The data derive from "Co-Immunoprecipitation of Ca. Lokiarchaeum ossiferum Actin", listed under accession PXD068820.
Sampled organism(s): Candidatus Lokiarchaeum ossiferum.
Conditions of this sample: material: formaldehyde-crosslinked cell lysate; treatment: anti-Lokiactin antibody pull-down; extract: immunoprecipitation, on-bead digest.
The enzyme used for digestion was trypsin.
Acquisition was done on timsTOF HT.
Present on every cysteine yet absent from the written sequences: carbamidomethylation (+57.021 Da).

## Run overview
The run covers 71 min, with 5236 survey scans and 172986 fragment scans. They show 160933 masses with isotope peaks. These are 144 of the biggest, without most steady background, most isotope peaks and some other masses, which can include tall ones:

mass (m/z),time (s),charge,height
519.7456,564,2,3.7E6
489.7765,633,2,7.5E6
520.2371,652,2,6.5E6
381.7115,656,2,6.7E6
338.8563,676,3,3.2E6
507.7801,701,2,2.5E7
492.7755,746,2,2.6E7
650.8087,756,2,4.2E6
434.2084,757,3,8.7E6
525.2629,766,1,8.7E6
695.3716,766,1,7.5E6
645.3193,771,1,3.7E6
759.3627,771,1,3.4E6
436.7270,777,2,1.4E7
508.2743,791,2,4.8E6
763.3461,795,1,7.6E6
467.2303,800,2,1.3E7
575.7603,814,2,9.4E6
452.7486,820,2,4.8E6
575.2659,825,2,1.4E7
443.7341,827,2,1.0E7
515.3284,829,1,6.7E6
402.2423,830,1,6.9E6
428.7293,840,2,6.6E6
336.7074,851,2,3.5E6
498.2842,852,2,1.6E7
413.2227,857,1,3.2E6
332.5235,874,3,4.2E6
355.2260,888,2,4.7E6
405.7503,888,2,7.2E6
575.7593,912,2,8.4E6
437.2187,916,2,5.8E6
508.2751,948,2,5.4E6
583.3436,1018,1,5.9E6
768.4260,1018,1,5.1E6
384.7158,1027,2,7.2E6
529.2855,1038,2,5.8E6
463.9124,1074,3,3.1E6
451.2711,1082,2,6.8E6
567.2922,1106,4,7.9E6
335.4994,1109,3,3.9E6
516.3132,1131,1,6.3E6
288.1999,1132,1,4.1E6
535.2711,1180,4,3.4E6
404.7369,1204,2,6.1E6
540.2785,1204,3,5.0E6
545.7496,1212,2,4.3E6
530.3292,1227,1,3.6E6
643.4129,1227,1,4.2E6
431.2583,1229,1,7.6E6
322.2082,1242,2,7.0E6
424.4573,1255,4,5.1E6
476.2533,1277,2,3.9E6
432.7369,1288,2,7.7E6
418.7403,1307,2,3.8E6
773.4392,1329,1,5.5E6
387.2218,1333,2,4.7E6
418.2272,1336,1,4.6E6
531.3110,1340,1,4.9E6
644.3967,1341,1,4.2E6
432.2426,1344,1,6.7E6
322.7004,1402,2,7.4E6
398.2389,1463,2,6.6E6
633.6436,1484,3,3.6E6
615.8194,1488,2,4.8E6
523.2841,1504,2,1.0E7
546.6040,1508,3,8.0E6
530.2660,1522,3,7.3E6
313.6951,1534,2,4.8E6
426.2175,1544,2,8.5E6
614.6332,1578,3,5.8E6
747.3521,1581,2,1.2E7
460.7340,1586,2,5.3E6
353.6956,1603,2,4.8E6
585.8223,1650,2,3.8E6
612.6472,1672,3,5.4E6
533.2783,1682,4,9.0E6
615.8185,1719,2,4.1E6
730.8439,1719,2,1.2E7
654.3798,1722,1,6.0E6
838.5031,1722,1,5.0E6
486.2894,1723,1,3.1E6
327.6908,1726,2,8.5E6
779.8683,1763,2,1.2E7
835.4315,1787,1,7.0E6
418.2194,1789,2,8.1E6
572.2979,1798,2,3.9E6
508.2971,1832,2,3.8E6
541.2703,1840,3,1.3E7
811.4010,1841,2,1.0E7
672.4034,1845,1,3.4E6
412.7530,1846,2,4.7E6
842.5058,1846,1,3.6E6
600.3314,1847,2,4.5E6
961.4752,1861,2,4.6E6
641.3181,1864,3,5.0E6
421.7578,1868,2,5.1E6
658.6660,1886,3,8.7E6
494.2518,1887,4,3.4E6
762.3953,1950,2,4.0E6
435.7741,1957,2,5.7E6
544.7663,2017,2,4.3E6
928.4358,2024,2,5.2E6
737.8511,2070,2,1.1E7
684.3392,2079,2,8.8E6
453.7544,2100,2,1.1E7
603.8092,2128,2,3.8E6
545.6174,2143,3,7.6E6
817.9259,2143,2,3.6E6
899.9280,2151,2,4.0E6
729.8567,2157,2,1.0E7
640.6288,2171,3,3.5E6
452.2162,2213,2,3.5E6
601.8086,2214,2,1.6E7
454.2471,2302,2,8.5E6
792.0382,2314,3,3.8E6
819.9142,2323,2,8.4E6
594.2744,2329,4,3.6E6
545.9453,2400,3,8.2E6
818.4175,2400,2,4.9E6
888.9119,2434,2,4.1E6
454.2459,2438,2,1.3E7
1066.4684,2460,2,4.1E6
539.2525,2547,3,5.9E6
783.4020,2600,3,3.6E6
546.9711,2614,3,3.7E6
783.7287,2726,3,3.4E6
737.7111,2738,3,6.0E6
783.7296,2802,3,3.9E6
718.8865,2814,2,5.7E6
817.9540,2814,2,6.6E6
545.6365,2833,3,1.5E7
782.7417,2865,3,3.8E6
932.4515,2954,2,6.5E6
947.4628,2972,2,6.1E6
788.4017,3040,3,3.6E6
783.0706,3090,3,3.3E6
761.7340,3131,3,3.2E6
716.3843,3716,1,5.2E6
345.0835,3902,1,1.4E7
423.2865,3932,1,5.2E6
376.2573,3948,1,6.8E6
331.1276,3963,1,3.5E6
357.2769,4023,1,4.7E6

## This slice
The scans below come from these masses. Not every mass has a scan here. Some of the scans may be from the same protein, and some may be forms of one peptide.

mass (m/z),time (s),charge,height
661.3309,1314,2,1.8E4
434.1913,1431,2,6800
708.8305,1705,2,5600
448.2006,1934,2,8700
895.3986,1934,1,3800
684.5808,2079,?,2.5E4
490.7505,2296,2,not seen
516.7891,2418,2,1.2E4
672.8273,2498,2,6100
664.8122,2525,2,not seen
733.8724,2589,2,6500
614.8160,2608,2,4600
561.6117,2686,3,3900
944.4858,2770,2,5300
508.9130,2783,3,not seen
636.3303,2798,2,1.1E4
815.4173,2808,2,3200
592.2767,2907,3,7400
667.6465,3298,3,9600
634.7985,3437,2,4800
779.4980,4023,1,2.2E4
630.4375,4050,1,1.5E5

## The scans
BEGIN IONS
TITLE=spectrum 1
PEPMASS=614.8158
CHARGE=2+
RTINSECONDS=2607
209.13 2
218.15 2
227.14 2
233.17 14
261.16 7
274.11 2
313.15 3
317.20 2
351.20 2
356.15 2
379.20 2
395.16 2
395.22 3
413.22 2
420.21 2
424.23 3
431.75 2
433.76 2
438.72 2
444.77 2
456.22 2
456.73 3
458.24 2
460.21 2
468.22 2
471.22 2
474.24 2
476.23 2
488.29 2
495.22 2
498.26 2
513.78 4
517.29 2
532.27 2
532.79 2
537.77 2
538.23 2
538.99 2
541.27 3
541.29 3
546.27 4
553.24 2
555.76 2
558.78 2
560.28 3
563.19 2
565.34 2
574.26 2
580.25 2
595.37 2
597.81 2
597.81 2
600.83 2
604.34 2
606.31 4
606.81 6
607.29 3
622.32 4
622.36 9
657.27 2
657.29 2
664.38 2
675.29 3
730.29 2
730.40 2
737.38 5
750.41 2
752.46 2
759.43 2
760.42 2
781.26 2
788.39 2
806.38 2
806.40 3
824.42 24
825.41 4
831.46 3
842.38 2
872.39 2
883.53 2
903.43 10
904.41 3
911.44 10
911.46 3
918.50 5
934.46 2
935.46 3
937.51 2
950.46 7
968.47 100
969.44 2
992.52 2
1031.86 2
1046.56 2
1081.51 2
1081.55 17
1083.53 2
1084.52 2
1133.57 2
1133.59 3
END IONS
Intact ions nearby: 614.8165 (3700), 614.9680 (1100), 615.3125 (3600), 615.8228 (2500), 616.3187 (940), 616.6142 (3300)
Sequence: FLGSSDGGLTFK [almost certain, 99%]
Source protein: Uncharacterized protein (NEF87_004486, A0ABY6HXW5)
Fragment matches: 233.17 is a_2, 261.16 is b_2, 395.22 is y_3, 456.22 is y_9++, 474.24 is b_5-H2O, 532.27 is y_11-H2O++, 541.27 is y_11++, 565.34 is y_5, 604.34 is y_6-H2O, 606.31 is parent-NH3++, 606.81 is parent-NH3++ M+1, 622.36 is y_6, 737.38 is y_7, 806.40 is y_8-H2O, 824.42 is y_8, 911.44 is y_9, 935.46 is b_10, 950.46 is y_10-H2O, 968.47 is y_10, 1081.55 is y_11

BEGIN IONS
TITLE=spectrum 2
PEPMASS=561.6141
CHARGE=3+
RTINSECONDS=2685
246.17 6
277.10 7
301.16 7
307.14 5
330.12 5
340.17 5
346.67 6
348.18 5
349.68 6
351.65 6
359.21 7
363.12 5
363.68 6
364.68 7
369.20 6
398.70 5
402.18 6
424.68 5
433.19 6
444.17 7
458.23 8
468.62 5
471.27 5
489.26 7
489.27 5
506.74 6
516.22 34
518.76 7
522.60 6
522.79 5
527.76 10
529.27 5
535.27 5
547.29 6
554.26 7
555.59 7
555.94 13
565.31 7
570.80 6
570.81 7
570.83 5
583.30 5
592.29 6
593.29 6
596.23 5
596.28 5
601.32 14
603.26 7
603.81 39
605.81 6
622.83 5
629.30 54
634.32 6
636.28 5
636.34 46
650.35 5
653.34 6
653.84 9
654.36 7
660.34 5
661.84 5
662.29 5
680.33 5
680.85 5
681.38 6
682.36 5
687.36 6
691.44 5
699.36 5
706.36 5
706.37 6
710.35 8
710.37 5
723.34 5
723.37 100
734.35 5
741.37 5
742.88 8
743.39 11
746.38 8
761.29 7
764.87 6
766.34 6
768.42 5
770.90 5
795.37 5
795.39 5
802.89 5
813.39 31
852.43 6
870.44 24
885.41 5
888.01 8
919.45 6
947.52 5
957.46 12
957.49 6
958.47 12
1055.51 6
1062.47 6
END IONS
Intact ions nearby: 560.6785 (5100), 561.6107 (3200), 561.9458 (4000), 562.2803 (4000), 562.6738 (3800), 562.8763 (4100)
Sequence: TYHNLPSFSFENVK [almost certain, 99%]
Source protein: Uncharacterized protein (NEF87_004486, A0ABY6HXW5)
Fragment matches: 363.68 is b_6++, 402.18 is b_3, 471.27 is y_4-H2O, 489.27 is y_4, 516.22 is b_4, 518.76 is y_9-H2O++, 527.76 is y_9++, 555.94 is parent-NH3+++, 629.30 is b_5, 636.34 is y_5, 723.37 is y_6, 795.37 is b_7-H2O, 813.39 is b_7, 852.43 is y_7-H2O, 870.44 is y_7, 957.46 is y_8, 958.47 is y_8 M+1

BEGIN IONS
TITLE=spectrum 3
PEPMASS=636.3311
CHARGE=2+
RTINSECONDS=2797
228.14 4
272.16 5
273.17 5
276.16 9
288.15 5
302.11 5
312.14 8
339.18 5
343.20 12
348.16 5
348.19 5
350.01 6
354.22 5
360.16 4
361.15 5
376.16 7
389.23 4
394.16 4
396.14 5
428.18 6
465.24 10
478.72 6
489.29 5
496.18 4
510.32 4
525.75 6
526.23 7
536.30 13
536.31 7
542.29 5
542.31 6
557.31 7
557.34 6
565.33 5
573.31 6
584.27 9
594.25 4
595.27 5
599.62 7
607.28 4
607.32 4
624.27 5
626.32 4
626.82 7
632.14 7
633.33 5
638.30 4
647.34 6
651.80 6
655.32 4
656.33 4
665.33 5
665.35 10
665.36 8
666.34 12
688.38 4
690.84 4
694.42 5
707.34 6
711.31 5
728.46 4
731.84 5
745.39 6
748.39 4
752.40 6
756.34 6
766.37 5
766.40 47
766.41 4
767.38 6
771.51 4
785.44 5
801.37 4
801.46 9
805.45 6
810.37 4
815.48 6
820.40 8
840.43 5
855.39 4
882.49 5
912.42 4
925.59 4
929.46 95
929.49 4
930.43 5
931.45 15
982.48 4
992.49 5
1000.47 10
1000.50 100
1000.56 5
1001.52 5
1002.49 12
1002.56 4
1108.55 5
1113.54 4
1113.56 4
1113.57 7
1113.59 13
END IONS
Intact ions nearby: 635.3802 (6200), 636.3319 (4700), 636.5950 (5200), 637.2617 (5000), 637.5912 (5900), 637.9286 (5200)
Sequence: SAIAYTEFLEK [almost certain, 99%]
Source protein: Uncharacterized protein (NEF87_004486, A0ABY6HXW5)
Fragment matches: 272.16 is b_3, 276.16 is y_2, 343.20 is b_4, 348.19 is internal-IAY, 389.23 is y_3, 465.24 is y_7++, 536.31 is y_4, 557.31 is y_9++, 647.34 is y_5-H2O, 665.35 is y_5, 748.39 is y_6-H2O, 766.40 is y_6, 912.42 is y_7-NH3, 929.46 is y_7, 982.48 is y_8-H2O, 1000.50 is y_8, 1113.59 is y_9

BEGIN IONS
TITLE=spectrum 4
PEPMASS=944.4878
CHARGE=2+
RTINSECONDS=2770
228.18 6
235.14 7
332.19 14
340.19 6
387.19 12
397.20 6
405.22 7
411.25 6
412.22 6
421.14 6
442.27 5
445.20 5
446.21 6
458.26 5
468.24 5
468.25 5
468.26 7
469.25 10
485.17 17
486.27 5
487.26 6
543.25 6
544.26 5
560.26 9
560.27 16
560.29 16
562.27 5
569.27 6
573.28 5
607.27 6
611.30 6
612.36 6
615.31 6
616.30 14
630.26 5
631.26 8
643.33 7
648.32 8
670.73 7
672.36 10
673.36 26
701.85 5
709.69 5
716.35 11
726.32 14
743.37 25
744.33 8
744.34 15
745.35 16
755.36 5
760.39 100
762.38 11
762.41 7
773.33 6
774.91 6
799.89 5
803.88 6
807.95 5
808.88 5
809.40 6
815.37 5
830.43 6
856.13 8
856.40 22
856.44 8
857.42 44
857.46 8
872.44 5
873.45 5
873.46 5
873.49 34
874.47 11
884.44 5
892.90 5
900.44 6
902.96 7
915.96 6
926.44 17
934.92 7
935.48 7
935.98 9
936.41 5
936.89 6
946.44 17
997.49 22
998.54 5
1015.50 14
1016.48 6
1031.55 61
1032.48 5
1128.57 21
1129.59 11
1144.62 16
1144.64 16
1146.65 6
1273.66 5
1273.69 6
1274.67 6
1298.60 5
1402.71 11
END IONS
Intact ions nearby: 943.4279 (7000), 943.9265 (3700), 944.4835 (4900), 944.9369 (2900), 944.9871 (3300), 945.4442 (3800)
Sequence: IADSVEELSAISINNNAK [almost certain, 99%]
Source protein: Uncharacterized protein (NEF87_004486, A0ABY6HXW5)
Fragment matches: 332.19 is y_3, 387.19 is b_4, 468.25 is b_5-H2O, 543.25 is y_5-NH3, 560.29 is y_5, 615.31 is b_6, 673.36 is y_6, 701.85 is y_13++, 716.35 is a_7, 726.32 is b_7-H2O, 743.37 is y_7-NH3, 744.34 is b_7, 760.39 is y_7, 856.44 is y_8-NH3, 857.42 is b_8, 873.49 is y_8, 926.44 is b_9-H2O, 935.48 is parent-H2O++, 935.98 is parent-NH3++, 997.49 is b_10-H2O, 1015.50 is b_10, 1031.55 is y_10, 1128.57 is b_11, 1144.64 is y_11, 1273.69 is y_12, 1402.71 is y_13

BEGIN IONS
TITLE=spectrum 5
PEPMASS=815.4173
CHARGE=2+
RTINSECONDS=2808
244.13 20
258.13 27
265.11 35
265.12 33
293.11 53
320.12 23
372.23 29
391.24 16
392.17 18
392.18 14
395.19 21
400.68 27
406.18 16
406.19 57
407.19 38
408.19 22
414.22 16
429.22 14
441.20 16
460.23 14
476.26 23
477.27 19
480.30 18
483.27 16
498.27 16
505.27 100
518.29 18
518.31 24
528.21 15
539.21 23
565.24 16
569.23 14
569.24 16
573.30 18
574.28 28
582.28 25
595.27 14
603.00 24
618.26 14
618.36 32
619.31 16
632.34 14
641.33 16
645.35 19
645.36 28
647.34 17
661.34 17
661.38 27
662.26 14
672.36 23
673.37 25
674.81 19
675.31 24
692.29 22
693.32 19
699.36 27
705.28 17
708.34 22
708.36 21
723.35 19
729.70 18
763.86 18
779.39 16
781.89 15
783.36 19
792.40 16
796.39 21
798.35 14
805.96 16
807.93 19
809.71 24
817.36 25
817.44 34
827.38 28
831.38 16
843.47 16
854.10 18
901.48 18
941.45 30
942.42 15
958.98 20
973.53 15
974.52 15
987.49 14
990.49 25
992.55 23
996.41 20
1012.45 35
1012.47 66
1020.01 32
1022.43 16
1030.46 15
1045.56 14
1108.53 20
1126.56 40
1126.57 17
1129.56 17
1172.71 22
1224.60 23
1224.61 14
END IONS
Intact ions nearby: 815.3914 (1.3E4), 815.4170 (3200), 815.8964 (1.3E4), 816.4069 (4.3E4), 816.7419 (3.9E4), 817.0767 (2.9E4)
Sequence: YEIVLANYYEPQK [almost certain, 99%]
Source protein: Uncharacterized protein (NEF87_004486, A0ABY6HXW5)
Fragment matches: 265.12 is a_2, 293.11 is b_2, 372.23 is y_3, 406.19 is b_3, 477.27 is a_4, 505.27 is b_4, 618.36 is b_5, 827.38 is y_6, 941.45 is y_7, 1012.47 is y_8, 1108.53 is y_9-NH3, 1129.56 is b_9, 1224.61 is y_10

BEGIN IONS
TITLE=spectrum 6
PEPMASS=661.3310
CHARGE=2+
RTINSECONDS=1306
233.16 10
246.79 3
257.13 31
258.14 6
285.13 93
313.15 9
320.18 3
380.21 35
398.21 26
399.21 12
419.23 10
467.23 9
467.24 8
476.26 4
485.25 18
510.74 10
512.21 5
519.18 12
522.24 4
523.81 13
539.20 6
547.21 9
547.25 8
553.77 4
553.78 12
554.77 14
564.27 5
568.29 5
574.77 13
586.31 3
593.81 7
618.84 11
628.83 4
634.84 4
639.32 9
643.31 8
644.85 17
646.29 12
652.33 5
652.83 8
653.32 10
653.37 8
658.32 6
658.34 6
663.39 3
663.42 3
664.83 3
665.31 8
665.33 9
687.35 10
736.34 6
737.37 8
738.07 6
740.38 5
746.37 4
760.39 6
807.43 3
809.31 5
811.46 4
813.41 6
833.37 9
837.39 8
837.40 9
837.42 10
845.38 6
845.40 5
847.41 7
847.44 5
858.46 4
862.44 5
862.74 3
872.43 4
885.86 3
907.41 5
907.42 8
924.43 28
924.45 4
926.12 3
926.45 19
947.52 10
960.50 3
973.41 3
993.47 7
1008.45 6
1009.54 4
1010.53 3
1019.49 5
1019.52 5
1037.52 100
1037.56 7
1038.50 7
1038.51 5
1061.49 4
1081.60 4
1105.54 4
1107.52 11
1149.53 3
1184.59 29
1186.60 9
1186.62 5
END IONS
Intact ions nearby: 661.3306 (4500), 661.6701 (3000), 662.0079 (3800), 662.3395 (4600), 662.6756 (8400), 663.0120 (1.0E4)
Sequence: HFLSTATTSNSR [almost certain, 99%]
Source protein: Uncharacterized protein (NEF87_004486, A0ABY6HXW5)
Fragment matches: 257.13 is a_2, 285.13 is b_2, 380.21 is b_3-H2O, 398.21 is b_3, 467.24 is b_4-H2O, 485.25 is b_4, 522.24 is b_10-NH3++, 547.25 is y_5-NH3, 564.27 is y_5, 568.29 is b_5-H2O, 639.32 is b_6-H2O, 652.33 is parent-H2O++, 652.83 is parent-H2O++ M+1, 665.33 is y_6, 736.34 is y_7, 740.38 is b_7-H2O, 837.40 is y_8, 907.41 is y_9-NH3, 924.43 is y_9, 1019.52 is y_10-H2O, 1037.52 is y_10, 1184.59 is y_11

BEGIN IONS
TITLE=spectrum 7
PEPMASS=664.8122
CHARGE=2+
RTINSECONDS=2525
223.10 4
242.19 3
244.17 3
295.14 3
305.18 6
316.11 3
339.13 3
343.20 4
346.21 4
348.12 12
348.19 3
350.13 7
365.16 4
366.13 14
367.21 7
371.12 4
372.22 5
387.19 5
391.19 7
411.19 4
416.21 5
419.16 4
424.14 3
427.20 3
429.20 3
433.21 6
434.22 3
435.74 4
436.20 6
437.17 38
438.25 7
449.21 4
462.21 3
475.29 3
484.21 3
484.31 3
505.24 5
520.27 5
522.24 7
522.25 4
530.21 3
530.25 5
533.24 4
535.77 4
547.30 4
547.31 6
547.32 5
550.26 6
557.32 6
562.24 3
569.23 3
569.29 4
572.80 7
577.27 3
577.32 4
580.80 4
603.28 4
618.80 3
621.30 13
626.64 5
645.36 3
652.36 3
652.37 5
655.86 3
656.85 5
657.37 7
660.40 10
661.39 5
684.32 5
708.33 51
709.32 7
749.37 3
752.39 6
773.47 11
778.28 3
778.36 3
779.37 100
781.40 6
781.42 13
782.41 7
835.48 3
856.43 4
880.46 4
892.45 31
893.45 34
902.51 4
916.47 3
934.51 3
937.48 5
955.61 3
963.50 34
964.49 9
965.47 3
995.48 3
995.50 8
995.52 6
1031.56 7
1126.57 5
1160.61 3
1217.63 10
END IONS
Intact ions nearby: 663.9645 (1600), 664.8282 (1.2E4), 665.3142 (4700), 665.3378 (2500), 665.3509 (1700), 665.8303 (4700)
Sequence: DSYAIASVMSER [almost certain, 99%]
Source protein: Uncharacterized protein (NEF87_004486, A0ABY6HXW5)
Fragment matches: 343.20 is internal-AIAS, 348.12 is b_3-H2O, 366.13 is b_3, 391.19 is y_3, 419.16 is b_4-H2O, 437.17 is b_4, 522.24 is y_4, 550.26 is b_5, 603.28 is b_6-H2O, 621.30 is y_5, 708.33 is y_6, 779.37 is y_7, 892.45 is y_8, 893.45 is y_8 M+1, 963.50 is y_9, 1126.57 is y_10

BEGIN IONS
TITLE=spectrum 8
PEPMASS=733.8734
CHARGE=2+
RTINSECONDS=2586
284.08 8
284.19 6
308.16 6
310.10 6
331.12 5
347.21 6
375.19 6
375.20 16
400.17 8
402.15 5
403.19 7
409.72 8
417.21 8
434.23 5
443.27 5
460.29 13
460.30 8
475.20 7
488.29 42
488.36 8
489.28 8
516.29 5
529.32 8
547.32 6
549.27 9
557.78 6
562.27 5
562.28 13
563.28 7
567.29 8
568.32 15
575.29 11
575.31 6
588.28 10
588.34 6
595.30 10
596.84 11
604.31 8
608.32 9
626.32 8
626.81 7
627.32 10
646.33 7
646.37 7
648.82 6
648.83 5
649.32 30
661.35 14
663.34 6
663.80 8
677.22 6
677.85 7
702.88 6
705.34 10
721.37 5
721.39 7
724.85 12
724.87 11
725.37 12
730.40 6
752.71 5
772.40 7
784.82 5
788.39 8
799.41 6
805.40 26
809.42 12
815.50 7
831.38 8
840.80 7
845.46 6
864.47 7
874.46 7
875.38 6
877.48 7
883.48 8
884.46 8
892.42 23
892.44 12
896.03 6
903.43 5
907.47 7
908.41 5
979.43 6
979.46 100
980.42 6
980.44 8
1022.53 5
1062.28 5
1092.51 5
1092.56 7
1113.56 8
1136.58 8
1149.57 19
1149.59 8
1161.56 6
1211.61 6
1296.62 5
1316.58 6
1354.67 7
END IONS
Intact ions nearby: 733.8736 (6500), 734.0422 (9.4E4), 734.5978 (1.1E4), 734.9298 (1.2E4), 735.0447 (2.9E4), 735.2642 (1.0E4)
Sequence: IGFGISSGSVGAQMR [almost certain, 99%]
Source protein: Tungsten-containing aldehyde ferredoxin oxidoreductase (NEF87_000184, A0ABY6HK49)
Fragment matches: 347.21 is a_4, 375.20 is b_4, 434.23 is y_3, 488.29 is b_5, 562.28 is y_5, 575.29 is y_12++, 575.31 is b_6, 648.82 is y_13++, 661.35 is y_6, 724.87 is parent-H2O++, 725.37 is parent-NH3++, 788.39 is b_9-H2O, 805.40 is y_8, 892.42 is y_9, 979.46 is y_10, 1092.56 is y_11, 1149.57 is y_12, 1296.62 is y_13

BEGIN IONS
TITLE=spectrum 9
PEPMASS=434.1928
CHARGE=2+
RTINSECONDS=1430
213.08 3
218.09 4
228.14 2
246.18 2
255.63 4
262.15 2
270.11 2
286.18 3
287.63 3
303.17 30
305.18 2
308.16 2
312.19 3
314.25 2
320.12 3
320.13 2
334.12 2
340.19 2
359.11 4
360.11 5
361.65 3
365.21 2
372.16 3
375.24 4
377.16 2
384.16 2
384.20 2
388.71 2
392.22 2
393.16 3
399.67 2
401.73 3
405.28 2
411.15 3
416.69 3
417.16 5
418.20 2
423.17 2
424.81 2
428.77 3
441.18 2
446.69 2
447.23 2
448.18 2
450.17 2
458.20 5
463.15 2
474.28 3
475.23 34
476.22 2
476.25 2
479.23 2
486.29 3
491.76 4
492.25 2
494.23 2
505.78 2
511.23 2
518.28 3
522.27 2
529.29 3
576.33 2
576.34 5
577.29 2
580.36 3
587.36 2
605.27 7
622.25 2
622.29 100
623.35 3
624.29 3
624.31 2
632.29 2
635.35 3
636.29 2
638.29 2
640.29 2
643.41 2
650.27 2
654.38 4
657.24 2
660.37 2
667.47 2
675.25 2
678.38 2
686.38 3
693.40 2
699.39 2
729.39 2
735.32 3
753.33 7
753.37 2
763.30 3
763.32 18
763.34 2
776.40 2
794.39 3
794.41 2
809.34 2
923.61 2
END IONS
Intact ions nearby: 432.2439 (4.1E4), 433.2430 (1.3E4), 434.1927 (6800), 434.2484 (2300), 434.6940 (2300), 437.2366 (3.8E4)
Sequence: NMFGDQR [almost certain, 98%]
Source protein: Tungsten-containing aldehyde ferredoxin oxidoreductase (NEF87_000184, A0ABY6HK49)
Fragment matches: 218.09 is a_2, 303.17 is y_2, 377.16 is y_6++, 393.16 is b_3, 418.20 is y_3, 458.20 is y_4-NH3, 475.23 is y_4, 605.27 is y_5-NH3, 622.29 is y_5, 675.25 is b_6-H2O, 735.32 is y_6-H2O, 753.33 is y_6

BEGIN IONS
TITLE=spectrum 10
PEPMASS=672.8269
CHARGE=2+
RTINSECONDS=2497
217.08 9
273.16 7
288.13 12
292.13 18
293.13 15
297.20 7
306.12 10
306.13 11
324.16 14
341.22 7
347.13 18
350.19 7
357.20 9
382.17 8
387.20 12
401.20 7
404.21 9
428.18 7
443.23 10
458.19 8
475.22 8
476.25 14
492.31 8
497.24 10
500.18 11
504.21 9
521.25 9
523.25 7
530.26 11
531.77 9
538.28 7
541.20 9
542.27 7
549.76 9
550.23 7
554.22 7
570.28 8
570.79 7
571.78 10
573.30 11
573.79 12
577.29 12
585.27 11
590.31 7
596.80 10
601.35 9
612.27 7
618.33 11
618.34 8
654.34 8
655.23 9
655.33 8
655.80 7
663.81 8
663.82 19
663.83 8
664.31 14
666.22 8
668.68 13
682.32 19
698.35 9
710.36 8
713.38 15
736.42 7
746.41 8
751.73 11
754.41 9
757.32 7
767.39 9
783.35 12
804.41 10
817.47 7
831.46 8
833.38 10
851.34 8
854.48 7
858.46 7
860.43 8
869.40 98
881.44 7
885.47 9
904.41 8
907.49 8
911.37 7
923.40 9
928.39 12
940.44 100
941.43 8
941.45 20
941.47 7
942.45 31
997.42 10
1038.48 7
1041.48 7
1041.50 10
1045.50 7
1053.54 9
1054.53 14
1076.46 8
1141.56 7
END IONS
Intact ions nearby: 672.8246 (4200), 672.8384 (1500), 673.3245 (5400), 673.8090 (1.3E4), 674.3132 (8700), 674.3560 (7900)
Sequence: GFSLASTNFGSEK [highly likely, 90%]
Source protein: Uncharacterized protein (NEF87_004486, A0ABY6HXW5)
Fragment matches: 292.13 is b_3, 387.20 is b_4-H2O, 476.25 is b_5, 663.82 is parent-H2O++, 664.31 is parent-NH3++, 869.40 is y_8, 940.44 is y_9

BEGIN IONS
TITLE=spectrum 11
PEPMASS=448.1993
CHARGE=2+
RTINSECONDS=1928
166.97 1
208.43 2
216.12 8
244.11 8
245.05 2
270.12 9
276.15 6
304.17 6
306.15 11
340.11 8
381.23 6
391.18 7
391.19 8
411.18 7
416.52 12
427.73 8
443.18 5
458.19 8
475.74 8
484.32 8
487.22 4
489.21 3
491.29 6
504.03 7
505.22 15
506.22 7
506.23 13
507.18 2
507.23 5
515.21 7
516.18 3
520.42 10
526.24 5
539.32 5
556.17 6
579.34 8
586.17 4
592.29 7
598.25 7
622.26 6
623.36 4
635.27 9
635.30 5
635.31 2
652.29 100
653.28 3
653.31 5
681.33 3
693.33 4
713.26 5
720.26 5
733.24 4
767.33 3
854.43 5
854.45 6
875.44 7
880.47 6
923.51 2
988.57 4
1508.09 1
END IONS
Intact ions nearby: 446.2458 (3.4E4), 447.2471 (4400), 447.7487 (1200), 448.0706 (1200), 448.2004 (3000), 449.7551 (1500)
Sequence: GWFNDEK [highly likely, 85%]; or other [less likely, 15%]
Source protein: Tungsten-containing aldehyde ferredoxin oxidoreductase (NEF87_000184, A0ABY6HK49)
Fragment matches: 216.12 is a_2, 244.11 is b_2, 276.15 is y_2, 391.18 is b_3, 391.19 is y_3, 411.18 is y_6-NH3++, 487.22 is y_4-H2O, 505.22 is b_4, 635.27 is y_5-NH3, 652.29 is y_5

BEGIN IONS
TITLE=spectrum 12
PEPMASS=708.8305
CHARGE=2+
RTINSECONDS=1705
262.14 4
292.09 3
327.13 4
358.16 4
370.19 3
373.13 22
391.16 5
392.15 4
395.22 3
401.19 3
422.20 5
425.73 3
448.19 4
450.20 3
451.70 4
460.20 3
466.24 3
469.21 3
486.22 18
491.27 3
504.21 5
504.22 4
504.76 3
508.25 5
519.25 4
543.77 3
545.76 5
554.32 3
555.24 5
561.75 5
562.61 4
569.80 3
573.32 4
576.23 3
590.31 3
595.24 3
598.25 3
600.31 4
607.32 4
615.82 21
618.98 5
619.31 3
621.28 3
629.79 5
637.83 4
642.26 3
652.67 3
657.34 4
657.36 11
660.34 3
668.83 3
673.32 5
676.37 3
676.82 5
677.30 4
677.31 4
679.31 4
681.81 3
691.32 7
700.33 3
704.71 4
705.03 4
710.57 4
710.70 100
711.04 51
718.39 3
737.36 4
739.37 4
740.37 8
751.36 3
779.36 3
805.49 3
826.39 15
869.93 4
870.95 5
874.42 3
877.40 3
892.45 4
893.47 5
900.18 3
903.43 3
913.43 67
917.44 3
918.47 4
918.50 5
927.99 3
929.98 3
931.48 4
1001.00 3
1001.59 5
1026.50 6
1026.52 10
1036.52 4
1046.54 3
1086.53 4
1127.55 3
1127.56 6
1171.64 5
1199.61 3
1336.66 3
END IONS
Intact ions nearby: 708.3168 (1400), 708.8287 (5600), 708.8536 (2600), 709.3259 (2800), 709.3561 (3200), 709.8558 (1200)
Sequence: DSSTISSTNEFTK [almost certain, 99%]
Source protein: Uncharacterized protein (NEF87_004486, A0ABY6HXW5)
Fragment matches: 373.13 is b_4-H2O, 395.22 is y_3, 486.22 is b_5-H2O, 504.22 is b_5, 504.76 is y_9-H2O++, 621.28 is y_5-NH3, 739.37 is y_6, 826.39 is y_7, 913.43 is y_8, 1026.52 is y_9, 1127.56 is y_10

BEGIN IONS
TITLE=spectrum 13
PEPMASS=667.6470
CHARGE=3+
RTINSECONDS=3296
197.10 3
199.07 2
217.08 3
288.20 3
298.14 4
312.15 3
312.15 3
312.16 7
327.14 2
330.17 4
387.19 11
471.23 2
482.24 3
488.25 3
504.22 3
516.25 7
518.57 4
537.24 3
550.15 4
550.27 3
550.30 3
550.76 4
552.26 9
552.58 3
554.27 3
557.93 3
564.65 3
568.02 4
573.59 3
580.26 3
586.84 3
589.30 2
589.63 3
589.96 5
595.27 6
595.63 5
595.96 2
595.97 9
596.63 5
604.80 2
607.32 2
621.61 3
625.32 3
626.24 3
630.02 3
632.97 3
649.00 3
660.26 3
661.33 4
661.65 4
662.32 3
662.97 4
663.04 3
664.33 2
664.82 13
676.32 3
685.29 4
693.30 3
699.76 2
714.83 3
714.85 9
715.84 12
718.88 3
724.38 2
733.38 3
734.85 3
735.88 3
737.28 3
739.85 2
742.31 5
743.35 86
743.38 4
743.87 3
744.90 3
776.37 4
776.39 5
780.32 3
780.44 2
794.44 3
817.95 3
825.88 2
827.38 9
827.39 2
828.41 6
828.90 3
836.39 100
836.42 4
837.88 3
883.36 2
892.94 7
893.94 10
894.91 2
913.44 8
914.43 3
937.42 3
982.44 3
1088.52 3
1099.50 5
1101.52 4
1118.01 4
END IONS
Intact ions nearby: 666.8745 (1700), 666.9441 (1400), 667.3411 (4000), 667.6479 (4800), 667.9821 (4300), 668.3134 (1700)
Sequence: DTLWGTDIWHTEEEIR [almost certain, 99%]
Source protein: Tungsten-containing aldehyde ferredoxin oxidoreductase (NEF87_000184, A0ABY6HK49)
Fragment matches: 199.07 is b_2-H2O, 217.08 is b_2, 288.20 is y_2, 312.16 is b_3-H2O, 330.17 is b_3, 387.19 is internal-GTDI, 488.25 is a_4, 516.25 is b_4, 550.27 is y_8++, 552.26 is internal-DIWH, 557.93 is y_13+++, 661.65 is parent-H2O+++, 664.33 is y_10++, 714.85 is y_11++, 734.85 is y_12-NH3++, 743.35 is y_12++, 776.37 is y_6, 827.39 is y_13-H2O++, 836.39 is y_13++, 892.94 is y_14++, 913.44 is y_7, 1088.52 is b_9, 1099.50 is y_8

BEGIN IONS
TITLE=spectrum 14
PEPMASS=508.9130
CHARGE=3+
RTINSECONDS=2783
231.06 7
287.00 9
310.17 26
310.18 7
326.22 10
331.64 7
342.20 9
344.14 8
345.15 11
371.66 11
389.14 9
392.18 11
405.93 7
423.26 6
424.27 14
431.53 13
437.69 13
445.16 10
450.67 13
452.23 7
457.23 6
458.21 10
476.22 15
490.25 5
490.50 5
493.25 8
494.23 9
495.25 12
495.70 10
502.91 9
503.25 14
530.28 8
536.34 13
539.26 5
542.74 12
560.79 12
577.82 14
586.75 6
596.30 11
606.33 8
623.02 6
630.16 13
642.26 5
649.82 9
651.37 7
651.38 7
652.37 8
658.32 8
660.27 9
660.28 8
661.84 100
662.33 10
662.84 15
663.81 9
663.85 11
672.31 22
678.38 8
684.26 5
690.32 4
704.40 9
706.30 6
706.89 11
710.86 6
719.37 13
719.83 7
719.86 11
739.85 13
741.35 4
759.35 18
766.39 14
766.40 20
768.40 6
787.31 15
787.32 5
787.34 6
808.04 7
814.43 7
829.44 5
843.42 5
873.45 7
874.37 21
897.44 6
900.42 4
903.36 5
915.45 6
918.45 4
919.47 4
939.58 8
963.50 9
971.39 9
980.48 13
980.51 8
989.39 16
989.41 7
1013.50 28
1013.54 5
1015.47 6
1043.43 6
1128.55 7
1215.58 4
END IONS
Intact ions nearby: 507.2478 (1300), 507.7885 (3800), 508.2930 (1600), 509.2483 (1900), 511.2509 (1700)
Sequence: SDWRDVDDLIYK [almost certain, 99%]
Source protein: Uncharacterized protein (NEF87_004486, A0ABY6HXW5)
Fragment matches: 310.18 is y_2, 342.20 is internal-DLI, 344.14 is internal-DDL, 371.66 is b_6-NH3++, 389.14 is b_3, 423.26 is y_3, 437.69 is b_7++, 445.16 is internal-DVDD, 457.23 is internal-DDLI, 502.91 is parent-H2O+++, 536.34 is y_4, 542.74 is b_9-H2O++, 642.26 is b_5-H2O, 651.37 is y_5, 660.27 is b_5, 661.84 is y_10++, 759.35 is b_6, 766.40 is y_6, 874.37 is b_7, 971.39 is b_8-H2O, 980.48 is y_8, 989.39 is b_8, 1215.58 is b_10

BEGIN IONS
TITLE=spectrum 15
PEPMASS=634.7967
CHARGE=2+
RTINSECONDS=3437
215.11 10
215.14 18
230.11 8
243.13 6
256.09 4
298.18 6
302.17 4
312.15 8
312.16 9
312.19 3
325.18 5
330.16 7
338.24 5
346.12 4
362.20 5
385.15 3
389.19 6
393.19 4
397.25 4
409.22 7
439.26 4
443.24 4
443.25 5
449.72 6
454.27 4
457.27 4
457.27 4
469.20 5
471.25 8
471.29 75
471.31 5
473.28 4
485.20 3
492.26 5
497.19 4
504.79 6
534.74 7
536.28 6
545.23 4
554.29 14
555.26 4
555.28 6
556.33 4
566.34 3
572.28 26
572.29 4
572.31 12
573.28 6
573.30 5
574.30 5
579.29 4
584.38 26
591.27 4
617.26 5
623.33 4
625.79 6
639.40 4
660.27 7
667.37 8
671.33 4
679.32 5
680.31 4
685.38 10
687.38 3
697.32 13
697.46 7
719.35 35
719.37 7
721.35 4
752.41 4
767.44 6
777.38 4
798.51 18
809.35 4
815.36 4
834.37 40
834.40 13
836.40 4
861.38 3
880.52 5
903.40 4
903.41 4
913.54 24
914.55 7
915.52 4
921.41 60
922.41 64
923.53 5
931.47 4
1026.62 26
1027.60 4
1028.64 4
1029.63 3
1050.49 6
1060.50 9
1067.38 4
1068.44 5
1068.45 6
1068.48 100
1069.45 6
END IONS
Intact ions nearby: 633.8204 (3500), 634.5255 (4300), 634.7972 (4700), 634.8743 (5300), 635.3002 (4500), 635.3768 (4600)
Sequence: SIFSDFYFSR [almost certain, 99%]
Source protein: Uncharacterized protein (NEF87_004486, A0ABY6HXW5)
Fragment matches: 409.22 is y_3, 534.74 is y_8++, 555.26 is y_4-NH3, 572.28 is y_4, 591.27 is y_9++, 625.79 is parent-H2O++, 679.32 is b_6-H2O, 697.32 is b_6, 719.35 is y_5, 834.37 is y_6, 903.40 is y_7-H2O, 921.41 is y_7, 922.41 is y_7 M+1, 1068.48 is y_8
Probably co-isolated: EILDTLIPNLK (2+, m/z 634.87): 471.29 is y_4, 572.29 is b_5, 584.38 is y_5, 685.38 is b_6, 697.46 is y_6, 798.51 is y_7, 913.54 is y_8, 1026.62 is y_9

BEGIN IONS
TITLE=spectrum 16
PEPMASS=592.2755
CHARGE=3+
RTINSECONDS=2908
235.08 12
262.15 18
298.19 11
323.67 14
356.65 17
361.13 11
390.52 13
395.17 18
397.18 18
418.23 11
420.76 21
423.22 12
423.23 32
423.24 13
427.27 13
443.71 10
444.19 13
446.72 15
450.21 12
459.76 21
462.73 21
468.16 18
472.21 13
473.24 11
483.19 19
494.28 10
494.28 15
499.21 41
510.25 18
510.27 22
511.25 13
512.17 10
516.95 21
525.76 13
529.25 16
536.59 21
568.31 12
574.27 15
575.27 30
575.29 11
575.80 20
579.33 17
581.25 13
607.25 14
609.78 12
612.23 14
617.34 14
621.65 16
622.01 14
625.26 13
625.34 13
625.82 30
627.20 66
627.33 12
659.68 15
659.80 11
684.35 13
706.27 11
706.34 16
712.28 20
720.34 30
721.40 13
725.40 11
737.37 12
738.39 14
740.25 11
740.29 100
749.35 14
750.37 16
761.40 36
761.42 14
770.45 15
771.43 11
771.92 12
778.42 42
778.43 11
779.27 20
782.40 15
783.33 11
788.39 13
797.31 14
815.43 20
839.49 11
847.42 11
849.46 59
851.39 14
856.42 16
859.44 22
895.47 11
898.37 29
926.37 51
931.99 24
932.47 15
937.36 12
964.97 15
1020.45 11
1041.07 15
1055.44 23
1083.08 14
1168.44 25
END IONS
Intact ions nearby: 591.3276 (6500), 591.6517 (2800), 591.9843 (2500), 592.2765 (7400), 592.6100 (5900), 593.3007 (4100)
Sequence: DSGHDDLWAGNIATFR [almost certain, 99%]
Source protein: Dihydromethanophenazine:CoB--CoM heterodisulfide reductase subunit D (NEF87_000687, A0ABY6HLL8)
Fragment matches: 423.24 is y_3, 494.28 is y_4, 499.21 is b_9++, 512.17 is b_5, 627.20 is b_6, 721.40 is y_6, 740.29 is b_7, 749.35 is y_13-H2O++, 761.40 is y_7-NH3, 778.42 is y_7, 849.46 is y_8, 898.37 is a_8, 926.37 is b_8, 1168.44 is b_11

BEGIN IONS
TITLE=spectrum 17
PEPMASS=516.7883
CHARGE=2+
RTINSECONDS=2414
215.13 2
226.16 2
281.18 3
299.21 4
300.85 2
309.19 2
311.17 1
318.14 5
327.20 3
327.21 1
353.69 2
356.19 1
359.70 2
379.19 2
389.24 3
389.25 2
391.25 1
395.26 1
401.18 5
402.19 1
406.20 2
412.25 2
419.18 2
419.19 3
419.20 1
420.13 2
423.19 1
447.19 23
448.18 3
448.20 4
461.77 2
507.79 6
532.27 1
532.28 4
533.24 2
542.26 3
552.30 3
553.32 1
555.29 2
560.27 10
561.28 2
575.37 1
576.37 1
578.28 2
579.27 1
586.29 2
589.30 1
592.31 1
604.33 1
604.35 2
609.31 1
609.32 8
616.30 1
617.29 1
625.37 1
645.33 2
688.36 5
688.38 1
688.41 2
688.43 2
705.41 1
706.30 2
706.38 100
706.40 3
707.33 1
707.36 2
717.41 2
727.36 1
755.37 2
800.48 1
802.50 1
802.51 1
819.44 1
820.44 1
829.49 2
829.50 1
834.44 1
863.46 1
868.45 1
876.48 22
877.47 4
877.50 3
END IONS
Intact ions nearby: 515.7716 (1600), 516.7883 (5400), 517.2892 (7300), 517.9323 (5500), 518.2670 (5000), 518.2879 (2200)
Sequence: GVGIPGYELK [almost certain, 99%]
Source protein: Tungsten-containing aldehyde ferredoxin oxidoreductase (NEF87_000184, A0ABY6HK49)
Fragment matches: 299.21 is a_4, 309.19 is b_4-H2O, 318.14 is internal-PGY, 327.20 is b_4, 353.69 is y_6++, 389.24 is y_3, 447.19 is internal-PGYE, 507.79 is parent-H2O++, 552.30 is y_4, 560.27 is internal-PGYEL, 609.32 is y_5, 688.36 is y_6-H2O, 706.38 is y_6, 755.37 is b_8-H2O, 868.45 is b_9-H2O, 876.48 is y_8

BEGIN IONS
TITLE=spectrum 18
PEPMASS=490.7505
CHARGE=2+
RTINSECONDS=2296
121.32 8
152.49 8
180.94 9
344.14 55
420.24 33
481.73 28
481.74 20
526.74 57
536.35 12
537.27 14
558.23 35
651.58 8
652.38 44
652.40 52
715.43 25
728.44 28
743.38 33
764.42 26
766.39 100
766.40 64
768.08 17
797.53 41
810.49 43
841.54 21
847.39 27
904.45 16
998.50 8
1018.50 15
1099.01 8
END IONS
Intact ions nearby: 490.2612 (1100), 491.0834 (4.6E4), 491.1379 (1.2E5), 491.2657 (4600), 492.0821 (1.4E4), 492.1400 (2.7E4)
Sequence: DVDDLIYK [about even, 55%]; or other [about even, 45%]
Source protein: Uncharacterized protein (NEF87_004486, A0ABY6HXW5), if the peptide is right
Fragment matches: 481.74 is parent-H2O++, 536.35 is y_4, 558.23 is b_5, 766.40 is y_6

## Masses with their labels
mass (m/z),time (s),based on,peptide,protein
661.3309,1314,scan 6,HFLSTATTSNSR,Uncharacterized protein (A0ABY6HXW5)
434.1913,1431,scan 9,NMFGDQR,Tungsten-containing aldehyde ferredoxin oxidoreductase (A0ABY6HK49)
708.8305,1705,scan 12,DSSTISSTNEFTK,Uncharacterized protein (A0ABY6HXW5)
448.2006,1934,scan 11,GWFNDEK,Tungsten-containing aldehyde ferredoxin oxidoreductase (A0ABY6HK49)
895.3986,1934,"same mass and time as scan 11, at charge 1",GWFNDEK,Tungsten-containing aldehyde ferredoxin oxidoreductase (A0ABY6HK49)
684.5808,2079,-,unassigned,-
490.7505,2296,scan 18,DVDDLIYK (uncertain),"Uncharacterized protein (A0ABY6HXW5), if the peptide is right"
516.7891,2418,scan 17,GVGIPGYELK,Tungsten-containing aldehyde ferredoxin oxidoreductase (A0ABY6HK49)
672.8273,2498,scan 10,GFSLASTNFGSEK,Uncharacterized protein (A0ABY6HXW5)
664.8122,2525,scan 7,DSYAIASVMSER,Uncharacterized protein (A0ABY6HXW5)
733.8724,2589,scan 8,IGFGISSGSVGAQMR,Tungsten-containing aldehyde ferredoxin oxidoreductase (A0ABY6HK49)
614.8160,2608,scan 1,FLGSSDGGLTFK,Uncharacterized protein (A0ABY6HXW5)
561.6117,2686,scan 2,TYHNLPSFSFENVK,Uncharacterized protein (A0ABY6HXW5)
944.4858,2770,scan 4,IADSVEELSAISINNNAK,Uncharacterized protein (A0ABY6HXW5)
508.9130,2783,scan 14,SDWRDVDDLIYK,Uncharacterized protein (A0ABY6HXW5)
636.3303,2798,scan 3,SAIAYTEFLEK,Uncharacterized protein (A0ABY6HXW5)
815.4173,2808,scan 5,YEIVLANYYEPQK,Uncharacterized protein (A0ABY6HXW5)
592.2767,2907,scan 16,DSGHDDLWAGNIATFR,Dihydromethanophenazine:CoB--CoM heterodisulfide reductase subunit D (A0ABY6HLL8)
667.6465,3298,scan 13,DTLWGTDIWHTEEEIR,Tungsten-containing aldehyde ferredoxin oxidoreductase (A0ABY6HK49)
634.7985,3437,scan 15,SIFSDFYFSR,Uncharacterized protein (A0ABY6HXW5)
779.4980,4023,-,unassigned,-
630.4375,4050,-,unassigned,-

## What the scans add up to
- Scans 1, 2, 3, 4, 5, 6, 7, 10, 12, 14 and 15: 11 peptides of Uncharacterized protein (NEF87_004486, A0ABY6HXW5). These scans cover residues 94-103, 197-209, 628-641, 960-971, 1137-1148, 1754-1764, 2131-2148, 2879-2890, 3058-3069, 3270-3282 and 5440-5452 of its 7593 residues. Scan 18 may belong here too.
- Scans 8, 9, 11, 13 and 17: 5 peptides of Tungsten-containing aldehyde ferredoxin oxidoreductase (NEF87_000184, A0ABY6HK49). These scans cover residues 90-104, 137-159, 433-442 and 584-590 of its 628 residues.